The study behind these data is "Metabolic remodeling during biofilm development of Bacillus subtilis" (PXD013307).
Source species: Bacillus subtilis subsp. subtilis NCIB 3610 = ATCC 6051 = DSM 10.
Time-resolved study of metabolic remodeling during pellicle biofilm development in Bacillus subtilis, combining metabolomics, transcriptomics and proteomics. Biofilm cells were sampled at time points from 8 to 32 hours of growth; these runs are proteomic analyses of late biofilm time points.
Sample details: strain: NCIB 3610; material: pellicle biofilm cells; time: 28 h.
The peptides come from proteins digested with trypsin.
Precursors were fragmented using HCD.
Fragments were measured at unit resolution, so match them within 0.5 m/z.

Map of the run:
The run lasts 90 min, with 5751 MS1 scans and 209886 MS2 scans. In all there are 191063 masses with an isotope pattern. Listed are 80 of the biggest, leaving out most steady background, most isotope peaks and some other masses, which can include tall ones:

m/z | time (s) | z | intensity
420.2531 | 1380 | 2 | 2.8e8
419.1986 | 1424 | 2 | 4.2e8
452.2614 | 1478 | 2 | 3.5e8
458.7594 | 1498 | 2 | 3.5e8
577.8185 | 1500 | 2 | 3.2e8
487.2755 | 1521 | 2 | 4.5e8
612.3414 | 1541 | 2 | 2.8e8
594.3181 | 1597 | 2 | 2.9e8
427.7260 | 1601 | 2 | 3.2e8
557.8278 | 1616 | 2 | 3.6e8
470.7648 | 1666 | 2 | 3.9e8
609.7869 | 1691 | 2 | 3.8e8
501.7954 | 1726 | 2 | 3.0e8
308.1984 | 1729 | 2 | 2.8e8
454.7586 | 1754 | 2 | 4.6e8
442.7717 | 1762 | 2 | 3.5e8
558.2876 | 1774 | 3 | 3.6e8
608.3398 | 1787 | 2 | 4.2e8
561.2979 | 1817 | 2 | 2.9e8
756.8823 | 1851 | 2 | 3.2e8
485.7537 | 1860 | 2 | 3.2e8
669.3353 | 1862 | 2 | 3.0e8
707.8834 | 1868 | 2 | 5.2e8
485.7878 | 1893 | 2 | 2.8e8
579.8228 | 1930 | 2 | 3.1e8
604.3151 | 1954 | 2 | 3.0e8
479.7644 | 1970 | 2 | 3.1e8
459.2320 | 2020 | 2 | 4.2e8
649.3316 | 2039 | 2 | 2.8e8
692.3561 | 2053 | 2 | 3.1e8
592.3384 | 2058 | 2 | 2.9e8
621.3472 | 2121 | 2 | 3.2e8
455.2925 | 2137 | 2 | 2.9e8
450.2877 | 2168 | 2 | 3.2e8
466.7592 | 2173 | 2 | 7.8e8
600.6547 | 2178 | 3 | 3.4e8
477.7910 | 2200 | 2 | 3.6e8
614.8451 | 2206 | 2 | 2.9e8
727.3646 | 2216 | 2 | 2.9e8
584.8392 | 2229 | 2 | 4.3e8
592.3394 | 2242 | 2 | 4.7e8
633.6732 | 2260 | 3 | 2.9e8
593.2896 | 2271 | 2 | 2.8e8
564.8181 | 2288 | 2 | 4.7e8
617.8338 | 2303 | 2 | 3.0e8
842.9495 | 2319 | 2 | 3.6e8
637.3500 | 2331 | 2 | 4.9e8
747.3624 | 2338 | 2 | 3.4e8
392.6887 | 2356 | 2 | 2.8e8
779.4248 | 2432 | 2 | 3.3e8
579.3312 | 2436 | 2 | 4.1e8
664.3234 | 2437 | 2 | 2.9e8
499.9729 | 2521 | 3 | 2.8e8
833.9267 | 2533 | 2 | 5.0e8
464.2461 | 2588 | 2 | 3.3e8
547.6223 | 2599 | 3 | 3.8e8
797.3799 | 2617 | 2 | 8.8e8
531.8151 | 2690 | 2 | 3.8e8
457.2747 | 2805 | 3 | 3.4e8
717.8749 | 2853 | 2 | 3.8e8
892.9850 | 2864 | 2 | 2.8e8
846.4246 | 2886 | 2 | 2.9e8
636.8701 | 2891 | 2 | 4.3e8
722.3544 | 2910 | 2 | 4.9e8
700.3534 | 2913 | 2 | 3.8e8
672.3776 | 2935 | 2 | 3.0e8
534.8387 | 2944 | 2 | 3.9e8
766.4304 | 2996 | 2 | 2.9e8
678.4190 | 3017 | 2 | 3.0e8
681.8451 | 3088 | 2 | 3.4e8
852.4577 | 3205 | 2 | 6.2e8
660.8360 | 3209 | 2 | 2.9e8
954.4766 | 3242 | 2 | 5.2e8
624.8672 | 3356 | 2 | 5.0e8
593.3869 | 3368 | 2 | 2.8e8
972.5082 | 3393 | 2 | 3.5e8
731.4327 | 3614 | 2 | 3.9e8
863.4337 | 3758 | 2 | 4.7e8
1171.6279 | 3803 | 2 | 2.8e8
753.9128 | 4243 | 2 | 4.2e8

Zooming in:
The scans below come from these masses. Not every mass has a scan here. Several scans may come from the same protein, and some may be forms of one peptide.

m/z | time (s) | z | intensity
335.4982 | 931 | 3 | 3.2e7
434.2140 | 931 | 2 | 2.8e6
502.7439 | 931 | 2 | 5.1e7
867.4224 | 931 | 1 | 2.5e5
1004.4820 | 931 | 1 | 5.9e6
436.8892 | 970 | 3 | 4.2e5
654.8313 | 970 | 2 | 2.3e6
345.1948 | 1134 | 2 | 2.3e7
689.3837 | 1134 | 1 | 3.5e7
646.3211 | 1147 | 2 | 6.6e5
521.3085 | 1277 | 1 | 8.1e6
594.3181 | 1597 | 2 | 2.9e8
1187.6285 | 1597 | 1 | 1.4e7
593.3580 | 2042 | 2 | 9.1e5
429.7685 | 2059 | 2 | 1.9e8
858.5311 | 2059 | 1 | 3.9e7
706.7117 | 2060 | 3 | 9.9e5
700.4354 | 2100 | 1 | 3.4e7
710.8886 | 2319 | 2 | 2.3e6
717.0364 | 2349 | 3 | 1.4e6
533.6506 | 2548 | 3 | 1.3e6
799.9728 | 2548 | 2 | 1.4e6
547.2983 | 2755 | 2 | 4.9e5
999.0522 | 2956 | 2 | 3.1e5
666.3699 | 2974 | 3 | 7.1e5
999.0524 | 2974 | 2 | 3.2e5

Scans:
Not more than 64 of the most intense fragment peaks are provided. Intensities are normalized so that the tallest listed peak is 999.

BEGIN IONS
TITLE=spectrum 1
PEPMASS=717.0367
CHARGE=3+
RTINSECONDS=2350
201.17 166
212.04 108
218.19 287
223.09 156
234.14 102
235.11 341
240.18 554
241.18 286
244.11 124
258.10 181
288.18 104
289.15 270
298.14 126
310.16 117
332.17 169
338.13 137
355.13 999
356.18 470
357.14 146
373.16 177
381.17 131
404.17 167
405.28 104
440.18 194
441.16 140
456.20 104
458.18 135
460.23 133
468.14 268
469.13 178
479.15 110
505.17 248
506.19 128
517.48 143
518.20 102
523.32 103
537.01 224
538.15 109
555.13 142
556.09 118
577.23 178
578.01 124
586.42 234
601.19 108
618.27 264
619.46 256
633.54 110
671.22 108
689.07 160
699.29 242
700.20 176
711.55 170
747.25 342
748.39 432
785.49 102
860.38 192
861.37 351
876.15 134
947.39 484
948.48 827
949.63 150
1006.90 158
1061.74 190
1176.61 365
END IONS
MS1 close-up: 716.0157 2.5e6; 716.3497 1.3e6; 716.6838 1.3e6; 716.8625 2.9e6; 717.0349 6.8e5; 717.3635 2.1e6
Top hit: no reliable match

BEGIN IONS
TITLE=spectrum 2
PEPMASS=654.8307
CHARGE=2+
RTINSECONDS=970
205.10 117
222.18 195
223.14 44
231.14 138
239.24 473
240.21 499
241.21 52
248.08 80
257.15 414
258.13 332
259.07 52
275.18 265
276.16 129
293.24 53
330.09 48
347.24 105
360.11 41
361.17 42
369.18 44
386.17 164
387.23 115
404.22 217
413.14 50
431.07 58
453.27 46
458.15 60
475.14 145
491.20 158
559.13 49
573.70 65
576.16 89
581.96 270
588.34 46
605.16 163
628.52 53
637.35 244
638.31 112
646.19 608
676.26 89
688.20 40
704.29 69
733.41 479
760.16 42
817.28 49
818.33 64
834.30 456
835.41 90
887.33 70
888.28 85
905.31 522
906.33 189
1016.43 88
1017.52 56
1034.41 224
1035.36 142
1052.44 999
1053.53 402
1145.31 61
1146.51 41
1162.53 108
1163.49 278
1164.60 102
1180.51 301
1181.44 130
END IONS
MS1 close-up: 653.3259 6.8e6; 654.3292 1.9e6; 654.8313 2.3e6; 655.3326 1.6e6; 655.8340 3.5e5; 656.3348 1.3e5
Top hit: KQFATGANSEQK
Estimated probability: 0.99
Could also be: -
Explained peaks: y10 = 1052.44, precursor-H2O²⁺ = 646.19, y9 = 905.31, b2-NH3 = 240.21, y7 = 733.41, b2-H2O = 239.24, y8 = 834.30, b2 = 257.15, y10 isotope = 1053.53, y11 = 1180.51, y11-NH3 = 1163.49, b11²⁺ or y11-H2O²⁺ = 581.96, y2 = 275.18, b10 = 1034.41, b3 or y3 = 404.22, y9 isotope = 906.33, b3-H2O or y3-H2O = 386.17, y5 = 605.16, y4 = 491.20, b4 = 475.14, b10 isotope = 1035.36, y11 isotope = 1181.44, b11 = 1162.53, y11-NH3 isotope = 1164.60, y8 isotope = 835.41, b5 = 576.16, y6 = 676.26, b10-H2O = 1016.43, b9-NH3 or y9-NH3 = 888.28, b7 = 704.29, b8 = 818.33, b4-NH3 = 458.15, y8-NH3 = 817.28, b5-NH3 = 559.13, y5-NH3 = 588.34

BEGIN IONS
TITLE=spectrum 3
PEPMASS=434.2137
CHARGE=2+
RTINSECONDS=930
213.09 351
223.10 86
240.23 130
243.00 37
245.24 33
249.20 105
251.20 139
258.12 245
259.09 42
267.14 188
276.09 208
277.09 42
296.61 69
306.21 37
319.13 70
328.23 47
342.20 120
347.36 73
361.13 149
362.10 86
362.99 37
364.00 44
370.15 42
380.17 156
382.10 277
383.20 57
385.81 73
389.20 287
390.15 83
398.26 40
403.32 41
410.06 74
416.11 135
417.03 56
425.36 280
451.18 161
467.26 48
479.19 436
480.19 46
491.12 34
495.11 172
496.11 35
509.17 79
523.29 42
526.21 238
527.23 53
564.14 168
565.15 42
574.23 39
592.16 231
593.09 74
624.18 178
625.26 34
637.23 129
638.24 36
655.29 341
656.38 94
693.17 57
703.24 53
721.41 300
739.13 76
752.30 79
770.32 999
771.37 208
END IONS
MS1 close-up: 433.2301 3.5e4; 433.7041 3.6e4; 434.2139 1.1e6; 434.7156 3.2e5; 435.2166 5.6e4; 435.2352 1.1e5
Top hit: PDEHLEK
Estimated probability: 0.99
Could also be: -
Explained peaks: y6 = 770.32, b4 = 479.19, b2 = 213.09, y5 = 655.29, b6 = 721.41, y3 = 389.20, precursor-H2O²⁺ = 425.36, y2-H2O = 258.12, y4 = 526.21, b5 = 592.16, y2 = 276.09, y6 isotope = 771.37, a4 = 451.18, b6²⁺ = 361.13, b4²⁺ = 240.23, b3 = 342.20, y5 isotope = 656.38, y3 isotope = 390.15, y6-H2O = 752.30, b5 isotope = 593.09, b6-H2O = 703.24, y4 isotope = 527.23, b4 isotope = 480.19, b5-H2O = 574.23

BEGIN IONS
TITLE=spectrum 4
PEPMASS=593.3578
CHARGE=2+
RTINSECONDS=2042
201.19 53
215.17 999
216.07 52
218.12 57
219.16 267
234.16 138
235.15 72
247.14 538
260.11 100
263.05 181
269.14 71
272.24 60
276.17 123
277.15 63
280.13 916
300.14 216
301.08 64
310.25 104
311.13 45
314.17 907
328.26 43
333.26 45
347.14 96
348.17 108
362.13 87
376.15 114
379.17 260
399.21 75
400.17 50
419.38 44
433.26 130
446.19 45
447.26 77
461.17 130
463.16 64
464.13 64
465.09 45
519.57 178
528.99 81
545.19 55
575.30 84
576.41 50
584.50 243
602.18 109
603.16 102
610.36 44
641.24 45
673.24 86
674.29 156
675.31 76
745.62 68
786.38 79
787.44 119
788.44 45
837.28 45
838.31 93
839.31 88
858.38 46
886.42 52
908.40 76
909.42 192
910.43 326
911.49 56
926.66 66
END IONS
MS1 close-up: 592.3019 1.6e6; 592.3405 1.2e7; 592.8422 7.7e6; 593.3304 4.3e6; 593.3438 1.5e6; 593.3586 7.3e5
Top hit: EK[Butyryl]LAELTALK
Estimated probability: 0.80
Could also be: another sequence or form, probability 0.20
Explained peaks: y3-NH3 = 314.17, precursor-H2O²⁺ = 584.50, a2 = 300.14, b8-NH3 = 909.42, y6 = 674.29, b2-H2O = 310.25, y2 = 260.11, b7-NH3 = 838.31, y9²⁺ = 528.99, y6 isotope = 675.31, b8-H2O = 908.40, b8 = 926.66, y8 = 858.38, b5 = 641.24, b2 = 328.26

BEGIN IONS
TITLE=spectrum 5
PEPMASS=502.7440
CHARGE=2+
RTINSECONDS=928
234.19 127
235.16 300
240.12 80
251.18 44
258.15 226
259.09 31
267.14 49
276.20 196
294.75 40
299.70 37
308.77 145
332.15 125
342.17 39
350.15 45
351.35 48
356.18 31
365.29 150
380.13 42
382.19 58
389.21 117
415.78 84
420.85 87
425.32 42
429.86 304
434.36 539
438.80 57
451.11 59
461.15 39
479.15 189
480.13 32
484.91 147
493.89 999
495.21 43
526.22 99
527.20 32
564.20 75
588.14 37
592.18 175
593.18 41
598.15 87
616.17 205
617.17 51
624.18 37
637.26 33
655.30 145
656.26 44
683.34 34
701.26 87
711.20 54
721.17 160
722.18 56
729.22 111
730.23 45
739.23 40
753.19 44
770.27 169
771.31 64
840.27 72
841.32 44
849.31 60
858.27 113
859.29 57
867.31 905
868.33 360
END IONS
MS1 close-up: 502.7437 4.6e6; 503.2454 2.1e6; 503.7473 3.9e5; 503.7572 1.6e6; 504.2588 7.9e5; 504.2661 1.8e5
Compared with scan 3, the neutral mass is about 137.06 Da heavier. The two peak together, so the shorter may have broken off the longer in the ion source. Recurring here: scan 3's y2, y3, y4, y5 and y6. Shifted by that mass, divided by the ion's charge: scan 3's b2 to 350.15 (b3 here), b3 to 479.15 (b4 here), b4 to 616.17 (b5 here), b4²⁺ to 308.77 (b5²⁺ here), b5 to 729.22 (b6 here).
Top hit: HPDEHLEK
Estimated probability: 0.99
Could also be: -
Explained peaks: precursor-H2O²⁺ = 493.89, y7 = 867.31, y7²⁺ = 434.36, y7 isotope = 868.33, b7²⁺ = 429.86, b2 = 235.16, y2-H2O = 258.15, b5 = 616.17, y2 = 276.20, b4 = 479.15, y6 = 770.27, b6²⁺ = 365.29, b5²⁺ = 308.77, y5 = 655.30, b3-H2O = 332.15, y3 = 389.21, b7 = 858.27, b6 = 729.22, y4 = 526.22, a6 = 701.26, b5-H2O = 598.15, b4²⁺ = 240.12, b7-H2O = 840.27, y6 isotope = 771.31, y7-H2O = 849.31, a4 = 451.11, b7 isotope = 859.29, b6-H2O = 711.20, b5 isotope = 617.17, b6 isotope = 730.23, b3 = 350.15, y5 isotope = 656.26, b7-H2O isotope = 841.32, b4-H2O = 461.15, a5 = 588.14, y5-H2O = 637.26, b4 isotope = 480.13, y4 isotope = 527.20

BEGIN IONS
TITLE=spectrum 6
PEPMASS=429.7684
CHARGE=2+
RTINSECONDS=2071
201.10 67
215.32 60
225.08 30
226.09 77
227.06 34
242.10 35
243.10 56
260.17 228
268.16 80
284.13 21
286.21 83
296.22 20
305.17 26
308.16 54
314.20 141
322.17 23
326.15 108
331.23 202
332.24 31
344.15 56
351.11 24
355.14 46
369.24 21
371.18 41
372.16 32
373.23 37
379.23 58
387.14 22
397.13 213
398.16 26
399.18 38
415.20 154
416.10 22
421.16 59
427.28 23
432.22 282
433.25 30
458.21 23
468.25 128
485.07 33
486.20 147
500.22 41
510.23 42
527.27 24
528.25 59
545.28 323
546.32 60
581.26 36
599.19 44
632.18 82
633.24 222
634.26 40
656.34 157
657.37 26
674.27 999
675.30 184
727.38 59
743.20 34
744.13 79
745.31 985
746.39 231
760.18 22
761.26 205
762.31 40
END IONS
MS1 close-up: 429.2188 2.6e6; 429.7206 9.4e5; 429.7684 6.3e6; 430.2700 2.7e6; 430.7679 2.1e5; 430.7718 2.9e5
Top hit: LAELTALK
Estimated probability: 0.99
Could also be: -
Explained peaks: y6 = 674.27, y7 = 745.31, y5 = 545.28, y4 = 432.22, y7 isotope = 746.39, y2 = 260.17, y3 = 331.23, y6 isotope = 675.30, y6-H2O = 656.34, y4-NH3 = 415.20, b3 = 314.20, a3 = 286.21, y5 isotope = 546.32, y7-H2O = 727.38, y2-NH3 = 243.10, b6 = 599.19, b5-H2O = 510.23, b6-H2O = 581.26, y2-H2O = 242.10, y4 isotope = 433.25, y5-H2O = 527.27, b4 = 427.28, y4-NH3 isotope = 416.10, b3-H2O = 296.22

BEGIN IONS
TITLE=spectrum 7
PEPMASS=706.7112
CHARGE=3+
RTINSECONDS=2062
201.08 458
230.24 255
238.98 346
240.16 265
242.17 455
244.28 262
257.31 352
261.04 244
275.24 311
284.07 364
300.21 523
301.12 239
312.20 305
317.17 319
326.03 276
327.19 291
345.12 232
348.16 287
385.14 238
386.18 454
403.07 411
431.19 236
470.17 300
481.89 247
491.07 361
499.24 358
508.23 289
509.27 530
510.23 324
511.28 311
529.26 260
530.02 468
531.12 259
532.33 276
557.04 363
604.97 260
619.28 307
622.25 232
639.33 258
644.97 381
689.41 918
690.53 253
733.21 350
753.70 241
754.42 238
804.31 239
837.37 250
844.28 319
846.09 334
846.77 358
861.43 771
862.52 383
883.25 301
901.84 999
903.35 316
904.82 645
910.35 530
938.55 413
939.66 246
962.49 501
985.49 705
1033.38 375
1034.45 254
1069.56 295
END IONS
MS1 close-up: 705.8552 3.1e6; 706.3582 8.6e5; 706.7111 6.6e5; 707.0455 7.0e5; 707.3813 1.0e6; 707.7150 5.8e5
Top hit: ADIQALK[Butyryl]QFATGANSEQKK
Estimated probability: 0.65
Could also be: another sequence or form, probability 0.35
Explained peaks: y8 = 861.43, y16²⁺ = 910.35, b3 = 300.21, y9 = 962.49, b8 = 938.55, y8 isotope = 862.52, y17³⁺ = 644.97, y10 = 1033.38, b5 = 499.24, y15²⁺ = 846.09, y2 = 275.24, y5 = 619.28, y10-H2O²⁺ = 508.23, y4 = 532.33, y10 isotope = 1034.45, y9²⁺ = 481.89, b8 isotope = 939.66, y13²⁺ = 753.70, y7 = 804.31, y3-H2O = 385.14, y8²⁺ or y12-H2O³⁺ = 431.19, y10³⁺ = 345.12

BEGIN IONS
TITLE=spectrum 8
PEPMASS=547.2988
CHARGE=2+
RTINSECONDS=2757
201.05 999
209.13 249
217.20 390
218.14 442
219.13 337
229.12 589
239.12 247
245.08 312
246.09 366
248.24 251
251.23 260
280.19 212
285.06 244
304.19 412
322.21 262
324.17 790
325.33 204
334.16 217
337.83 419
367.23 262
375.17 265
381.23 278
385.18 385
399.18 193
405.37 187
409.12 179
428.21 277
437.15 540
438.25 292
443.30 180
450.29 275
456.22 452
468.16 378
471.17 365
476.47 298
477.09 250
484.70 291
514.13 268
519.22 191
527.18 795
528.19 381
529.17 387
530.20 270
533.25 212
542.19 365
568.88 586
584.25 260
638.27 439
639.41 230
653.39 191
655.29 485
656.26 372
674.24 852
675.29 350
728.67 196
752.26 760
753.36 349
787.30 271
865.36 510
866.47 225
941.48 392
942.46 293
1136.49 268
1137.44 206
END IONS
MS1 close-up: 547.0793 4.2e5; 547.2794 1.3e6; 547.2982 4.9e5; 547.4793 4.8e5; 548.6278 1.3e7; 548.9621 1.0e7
Top hit: DLLNGLSYAK
Estimated probability: 0.99
Could also be: -
Explained peaks: a2 = 201.05, b3-H2O = 324.17, y7 = 752.26, b2 = 229.12, y8 = 865.36, b4 = 456.22, y2 = 218.14, y6 = 638.27, y4 = 468.16, y7 isotope = 753.36, y3 = 381.23, a4 = 428.21, y6 isotope = 639.41, y8 isotope = 866.47

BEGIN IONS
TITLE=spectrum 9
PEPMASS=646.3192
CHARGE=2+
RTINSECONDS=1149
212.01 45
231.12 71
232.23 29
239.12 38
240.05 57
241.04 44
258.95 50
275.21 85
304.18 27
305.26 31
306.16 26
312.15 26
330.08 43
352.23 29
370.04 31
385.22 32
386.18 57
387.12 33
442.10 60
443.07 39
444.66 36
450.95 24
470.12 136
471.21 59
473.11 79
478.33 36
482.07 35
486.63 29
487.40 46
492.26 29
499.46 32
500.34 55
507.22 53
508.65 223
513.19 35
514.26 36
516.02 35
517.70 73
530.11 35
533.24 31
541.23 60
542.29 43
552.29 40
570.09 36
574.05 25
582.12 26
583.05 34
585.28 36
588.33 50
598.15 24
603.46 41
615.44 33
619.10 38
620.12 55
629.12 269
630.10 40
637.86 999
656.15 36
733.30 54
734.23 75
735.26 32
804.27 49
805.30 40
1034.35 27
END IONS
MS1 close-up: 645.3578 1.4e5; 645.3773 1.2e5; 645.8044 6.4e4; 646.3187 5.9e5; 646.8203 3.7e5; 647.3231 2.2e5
Top hit: [Gln->pyro-Glu]-QFATGANSEQKK
Estimated probability: 0.98
Could also be: -
Explained peaks: y10-H2O²⁺ or y10-NH3²⁺ = 508.65, b5-H2O = 470.12, y2 = 275.21, a2 = 231.12, b6-H2O = 541.23, y3-NH3 = 386.18, y6 = 733.30, b2 = 258.95, y7 = 804.27, b3 = 330.08, b7-NH3 = 656.15, y4-H2O = 514.26, y3-H2O = 385.22, b3-H2O = 312.15

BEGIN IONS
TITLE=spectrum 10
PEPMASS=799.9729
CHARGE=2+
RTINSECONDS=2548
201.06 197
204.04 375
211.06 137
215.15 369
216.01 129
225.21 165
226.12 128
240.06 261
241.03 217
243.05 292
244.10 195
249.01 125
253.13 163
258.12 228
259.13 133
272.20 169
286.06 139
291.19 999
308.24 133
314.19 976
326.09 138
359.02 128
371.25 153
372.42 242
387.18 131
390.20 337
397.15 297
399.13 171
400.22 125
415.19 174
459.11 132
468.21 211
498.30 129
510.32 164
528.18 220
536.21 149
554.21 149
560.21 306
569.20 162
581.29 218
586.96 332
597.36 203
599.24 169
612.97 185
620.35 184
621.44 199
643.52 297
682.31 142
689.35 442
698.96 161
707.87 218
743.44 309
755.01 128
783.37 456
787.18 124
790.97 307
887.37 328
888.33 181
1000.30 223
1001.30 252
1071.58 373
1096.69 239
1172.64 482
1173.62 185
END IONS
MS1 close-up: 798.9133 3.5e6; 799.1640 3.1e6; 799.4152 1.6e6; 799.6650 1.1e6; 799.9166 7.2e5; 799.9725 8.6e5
Against scan 6, this peptide measures about 740.41 Da heavier. Shared peaks include scan 6's b3 and b6. Moved by the same mass: scan 6's y3 to 1071.58 (y10 here), y4 to 1172.64 (y11 here).
Top hit: LAELTALK[Butyryl]EGLVSGK
Estimated probability: 0.90
Could also be: -
Explained peaks: y3 = 291.19, b3 = 314.19, y11 = 1172.64, y7 = 689.35, y2 = 204.04, y10 = 1071.58, y4 = 390.20, y11²⁺ = 586.96, y8 = 887.37, y14²⁺ = 743.44, precursor-H2O²⁺ = 790.97, y6 = 560.21, y12²⁺ = 643.52, b10 = 1096.69, b5 = 528.18, b6-H2O = 581.29, y13²⁺ = 707.87, y11 isotope = 1173.62, y8 isotope = 888.33, a4 = 399.13, b6 = 599.24, b5-H2O = 510.32, a3 = 286.06

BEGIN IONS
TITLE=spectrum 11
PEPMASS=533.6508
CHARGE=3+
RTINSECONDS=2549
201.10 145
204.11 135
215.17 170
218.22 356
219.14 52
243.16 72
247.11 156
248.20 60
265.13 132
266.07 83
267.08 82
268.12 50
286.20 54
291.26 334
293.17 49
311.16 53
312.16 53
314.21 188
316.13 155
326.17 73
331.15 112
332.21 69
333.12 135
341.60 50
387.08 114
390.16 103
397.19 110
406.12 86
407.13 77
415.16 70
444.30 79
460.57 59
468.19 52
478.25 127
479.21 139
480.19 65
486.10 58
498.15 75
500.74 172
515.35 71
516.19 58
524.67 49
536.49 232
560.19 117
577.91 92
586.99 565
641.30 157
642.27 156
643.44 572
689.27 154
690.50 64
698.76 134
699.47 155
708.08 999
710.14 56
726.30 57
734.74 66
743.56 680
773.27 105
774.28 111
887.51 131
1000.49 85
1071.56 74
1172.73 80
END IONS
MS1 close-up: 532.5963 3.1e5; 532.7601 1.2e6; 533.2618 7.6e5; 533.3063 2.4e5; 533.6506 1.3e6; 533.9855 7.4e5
Top hit: LAELTALK[Butyryl]EGLVSGK
Estimated probability: 0.45
Could also be: another sequence or form, probability 0.55
Explained peaks: y13²⁺ = 708.08, y14²⁺ = 743.56, y12²⁺ = 643.44, y11²⁺ = 586.99, y3 = 291.26, y10²⁺ = 536.49, b3 = 314.21, y9²⁺ = 500.74, y7 = 689.27, y2 = 204.11, b13²⁺ or y13-H2O²⁺ = 698.76, y8 = 887.51, y6 = 560.19, y4 = 390.16, y11-H2O²⁺ = 577.91, y9 = 1000.49, y11 = 1172.73, y8²⁺ = 444.30, y10 = 1071.56, a3 = 286.20

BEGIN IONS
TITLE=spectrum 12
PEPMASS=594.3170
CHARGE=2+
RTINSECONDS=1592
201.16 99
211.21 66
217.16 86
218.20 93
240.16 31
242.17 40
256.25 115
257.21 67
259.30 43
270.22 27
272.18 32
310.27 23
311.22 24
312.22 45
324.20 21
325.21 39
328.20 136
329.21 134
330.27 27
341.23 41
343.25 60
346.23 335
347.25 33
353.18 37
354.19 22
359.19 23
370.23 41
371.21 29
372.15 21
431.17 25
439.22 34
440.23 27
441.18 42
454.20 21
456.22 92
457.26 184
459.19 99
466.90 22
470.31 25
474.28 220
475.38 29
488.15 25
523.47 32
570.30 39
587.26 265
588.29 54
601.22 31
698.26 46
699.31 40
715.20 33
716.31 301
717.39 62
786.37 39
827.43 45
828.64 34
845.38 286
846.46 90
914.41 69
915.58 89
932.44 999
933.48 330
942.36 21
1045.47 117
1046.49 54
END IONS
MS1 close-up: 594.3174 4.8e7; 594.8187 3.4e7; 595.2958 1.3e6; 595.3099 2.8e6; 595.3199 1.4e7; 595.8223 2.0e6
Top hit: AAISEEIQQAK
Estimated probability: 0.99
Could also be: -
Explained peaks: y8 = 932.44, y3 = 346.23, y8 isotope = 933.48, y6 = 716.31, y7 = 845.38, y5 = 587.26, y4 = 474.28, y4-NH3 = 457.26, y3-H2O = 328.20, y9 = 1045.47, b3 = 256.25, y2-NH3 = 201.16, y2 = 218.20, y4-H2O = 456.22, y7 isotope = 846.46, y8-NH3 = 915.58, y8-H2O = 914.41, y6 isotope = 717.39, b4 = 343.25, y5 isotope = 588.29, y9 isotope = 1046.49, y7-H2O = 827.43, y5-NH3 = 570.30, b4-H2O = 325.21, b6 = 601.22, y4 isotope = 475.38, b5-H2O = 454.20

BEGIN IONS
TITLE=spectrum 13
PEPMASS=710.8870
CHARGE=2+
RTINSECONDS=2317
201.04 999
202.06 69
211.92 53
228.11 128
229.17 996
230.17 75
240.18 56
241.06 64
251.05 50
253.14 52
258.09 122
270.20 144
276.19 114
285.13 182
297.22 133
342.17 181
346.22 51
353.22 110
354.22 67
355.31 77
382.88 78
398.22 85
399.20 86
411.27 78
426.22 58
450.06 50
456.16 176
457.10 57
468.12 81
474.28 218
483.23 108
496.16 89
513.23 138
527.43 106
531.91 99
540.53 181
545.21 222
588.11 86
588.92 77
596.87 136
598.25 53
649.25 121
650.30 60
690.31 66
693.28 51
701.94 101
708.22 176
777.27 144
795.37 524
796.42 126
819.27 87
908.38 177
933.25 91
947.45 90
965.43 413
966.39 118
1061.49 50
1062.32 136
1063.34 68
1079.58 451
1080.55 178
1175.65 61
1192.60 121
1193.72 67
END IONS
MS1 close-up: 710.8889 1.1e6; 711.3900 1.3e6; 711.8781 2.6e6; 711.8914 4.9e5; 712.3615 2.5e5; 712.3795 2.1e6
Compared with scan 8, the neutral mass is about 327.18 Da heavier. Recurring here: scan 8's b2 and b4. Moved by the same mass: scan 8's y2 to 545.21 (y4 here), y3 to 708.22 (y5 here), y4 to 795.37 (y6 here), y6 to 965.43 (y8 here), y7 to 1079.58 (y9 here).
Top hit: DLLNGLSYAK[Butyryl]EK
Estimated probability: 0.85
Could also be: another sequence or form, probability 0.15
Explained peaks: a2 = 201.04, b2 = 229.17, y6 = 795.37, y9 = 1079.58, y8 = 965.43, y4 = 545.21, y3 = 474.28, b3 = 342.17, y9²⁺ = 540.53, y9 isotope = 1080.55, y7 = 908.38, y5 = 708.22, b4 = 456.16, b5 = 513.23, y10²⁺ = 596.87, y6 isotope = 796.42, y2-H2O = 258.09, y10 = 1192.60, y8 isotope = 966.39, y2 = 276.19, y8²⁺ = 483.23, precursor-H2O²⁺ = 701.94, b9 = 947.45, b5-NH3 = 496.16, y6²⁺ = 398.22, y10 isotope = 1193.72, y5-H2O = 690.31, y10-NH3 = 1175.65, b4 isotope = 457.10, a6 = 598.25, y9-H2O = 1061.49

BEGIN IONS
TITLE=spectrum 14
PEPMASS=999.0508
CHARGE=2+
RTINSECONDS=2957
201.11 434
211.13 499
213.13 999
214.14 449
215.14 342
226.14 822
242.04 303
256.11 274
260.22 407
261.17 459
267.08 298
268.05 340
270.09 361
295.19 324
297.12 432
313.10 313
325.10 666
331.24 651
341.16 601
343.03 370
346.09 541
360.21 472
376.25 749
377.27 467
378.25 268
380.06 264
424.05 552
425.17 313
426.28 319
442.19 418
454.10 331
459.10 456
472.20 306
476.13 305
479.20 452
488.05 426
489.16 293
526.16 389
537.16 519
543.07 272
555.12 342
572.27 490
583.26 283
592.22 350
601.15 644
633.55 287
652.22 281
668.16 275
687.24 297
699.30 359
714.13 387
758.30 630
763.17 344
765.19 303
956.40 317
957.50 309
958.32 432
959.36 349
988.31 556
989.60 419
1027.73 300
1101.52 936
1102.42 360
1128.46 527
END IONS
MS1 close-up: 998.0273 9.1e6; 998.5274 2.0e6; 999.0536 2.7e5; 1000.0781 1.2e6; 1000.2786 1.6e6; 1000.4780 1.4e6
Compared with scan 12, this peptide measures about 809.47 Da heavier. Shared peaks include that scan's b3, b4 and b6.
Top hit: AAISEEIQQAK[Butyryl]ADIQALK
Estimated probability: 0.90
Could also be: -
Explained peaks: b4-H2O = 325.10, y3 = 331.24, b6 = 601.15, y7 = 758.30, y5 = 572.27, y4 = 459.10, y2 = 260.22, b7 = 714.13, b4 = 343.03, b5-H2O = 454.10, y8 = 956.40, y3-H2O = 313.10, b5 = 472.20, y2-H2O = 242.04, y6 = 687.24, y11-H2O²⁺ = 633.55, b6-H2O = 583.26, b3 = 256.11

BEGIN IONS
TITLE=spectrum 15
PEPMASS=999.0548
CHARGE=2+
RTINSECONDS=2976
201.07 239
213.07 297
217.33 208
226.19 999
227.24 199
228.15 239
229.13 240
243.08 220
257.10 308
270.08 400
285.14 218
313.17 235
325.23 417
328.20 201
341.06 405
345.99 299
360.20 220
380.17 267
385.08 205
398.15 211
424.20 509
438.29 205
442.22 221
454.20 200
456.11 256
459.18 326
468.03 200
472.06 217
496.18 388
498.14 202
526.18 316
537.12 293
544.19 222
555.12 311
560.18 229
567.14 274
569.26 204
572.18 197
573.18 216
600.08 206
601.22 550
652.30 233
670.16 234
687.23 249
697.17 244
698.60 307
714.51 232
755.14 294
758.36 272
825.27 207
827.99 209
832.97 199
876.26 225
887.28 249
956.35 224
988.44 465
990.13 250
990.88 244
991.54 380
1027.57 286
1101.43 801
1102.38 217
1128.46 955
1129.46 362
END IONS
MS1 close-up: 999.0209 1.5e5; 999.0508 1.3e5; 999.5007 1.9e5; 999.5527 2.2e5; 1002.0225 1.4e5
The same precursor as scan 14 and at about the same time. Shared peaks include scan 14's b5, b6, b7, y4, y5, y6, y7 and y8.
Top hit: AAISEEIQQAK[Butyryl]ADIQALK
Estimated probability: 0.90
Could also be: -
Explained peaks: b6 = 601.22, b4-H2O = 325.23, y4 = 459.18, y9 = 1027.57, y7 = 758.36, precursor-H2O²⁺ = 990.13, y6 = 687.23, a3 = 228.15, y3-H2O = 313.17, b7 = 714.51, y8 = 956.35, y4-NH3 = 442.22, y2-NH3 = 243.08, b5 = 472.06, a6 = 573.18, y14²⁺ = 827.99, b8-NH3 = 825.27, b5-H2O = 454.20, y5 = 572.18

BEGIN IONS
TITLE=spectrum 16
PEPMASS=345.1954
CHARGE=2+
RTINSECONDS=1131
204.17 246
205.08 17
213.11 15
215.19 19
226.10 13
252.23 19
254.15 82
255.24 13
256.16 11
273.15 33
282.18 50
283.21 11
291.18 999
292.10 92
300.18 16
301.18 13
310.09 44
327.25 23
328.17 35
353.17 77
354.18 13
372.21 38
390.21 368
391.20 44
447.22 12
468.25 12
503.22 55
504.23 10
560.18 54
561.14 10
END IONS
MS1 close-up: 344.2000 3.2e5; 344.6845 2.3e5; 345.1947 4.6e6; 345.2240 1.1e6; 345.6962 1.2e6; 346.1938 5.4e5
Relative to scan 10, the neutral mass is about 909.55 Da lighter. Recurring here: that scan's y2, y3 and y4.
Top hit: EGLVSGK
Estimated probability: 0.99
Could also be: -
Explained peaks: y3 = 291.18, y4 = 390.21, y2 = 204.17, y5 = 503.22, b3-H2O = 282.18, y4 isotope = 391.20, y4-H2O = 372.21, y3-H2O = 273.15, y5 isotope = 504.23

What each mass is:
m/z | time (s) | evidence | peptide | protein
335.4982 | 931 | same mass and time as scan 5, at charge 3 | HPDEHLEK | metE
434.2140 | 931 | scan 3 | PDEHLEK | metE
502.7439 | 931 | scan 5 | HPDEHLEK | metE
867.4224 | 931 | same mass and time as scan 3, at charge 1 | PDEHLEK | metE
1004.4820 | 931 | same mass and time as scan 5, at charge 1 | HPDEHLEK | metE
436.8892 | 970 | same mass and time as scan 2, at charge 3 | KQFATGANSEQK | metE
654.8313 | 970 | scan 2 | KQFATGANSEQK | metE
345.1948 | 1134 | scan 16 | EGLVSGK | metE
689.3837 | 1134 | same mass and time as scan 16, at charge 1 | EGLVSGK | metE
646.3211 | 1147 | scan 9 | [Gln->pyro-Glu]-QFATGANSEQKK | metE
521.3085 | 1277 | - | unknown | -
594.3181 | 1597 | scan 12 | AAISEEIQQAK | metE
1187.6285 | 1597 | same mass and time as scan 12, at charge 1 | AAISEEIQQAK | metE
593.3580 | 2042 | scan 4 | EK[Butyryl]LAELTALK (uncertain) | metE, if the peptide is right
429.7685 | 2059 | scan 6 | LAELTALK | metE
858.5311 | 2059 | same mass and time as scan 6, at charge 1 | LAELTALK | metE
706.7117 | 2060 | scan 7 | ADIQALK[Butyryl]QFATGANSEQKK (uncertain) | metE, if the peptide is right
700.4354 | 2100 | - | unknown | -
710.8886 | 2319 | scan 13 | DLLNGLSYAK[Butyryl]EK | metE
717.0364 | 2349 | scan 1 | unknown | -
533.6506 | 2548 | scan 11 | LAELTALK[Butyryl]EGLVSGK (only a guess) | metE, if the peptide is right
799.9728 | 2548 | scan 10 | LAELTALK[Butyryl]EGLVSGK | metE
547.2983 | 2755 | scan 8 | DLLNGLSYAK | metE
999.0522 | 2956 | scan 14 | AAISEEIQQAK[Butyryl]ADIQALK | metE
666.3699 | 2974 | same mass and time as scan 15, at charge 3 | AAISEEIQQAK[Butyryl]ADIQALK | metE
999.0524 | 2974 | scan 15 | AAISEEIQQAK[Butyryl]ADIQALK | metE

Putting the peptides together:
- Scans 2, 3, 5, 6, 8, 9, 10, 12, 13, 14, 15 and 16: 11 peptides of 5-methyltetrahydropteroyltriglutamate--homocysteine methyltransferase (metE, P80877). These scans cover residues 334-398 of its 762 residues. Scans 4, 7 and 11 may belong here too.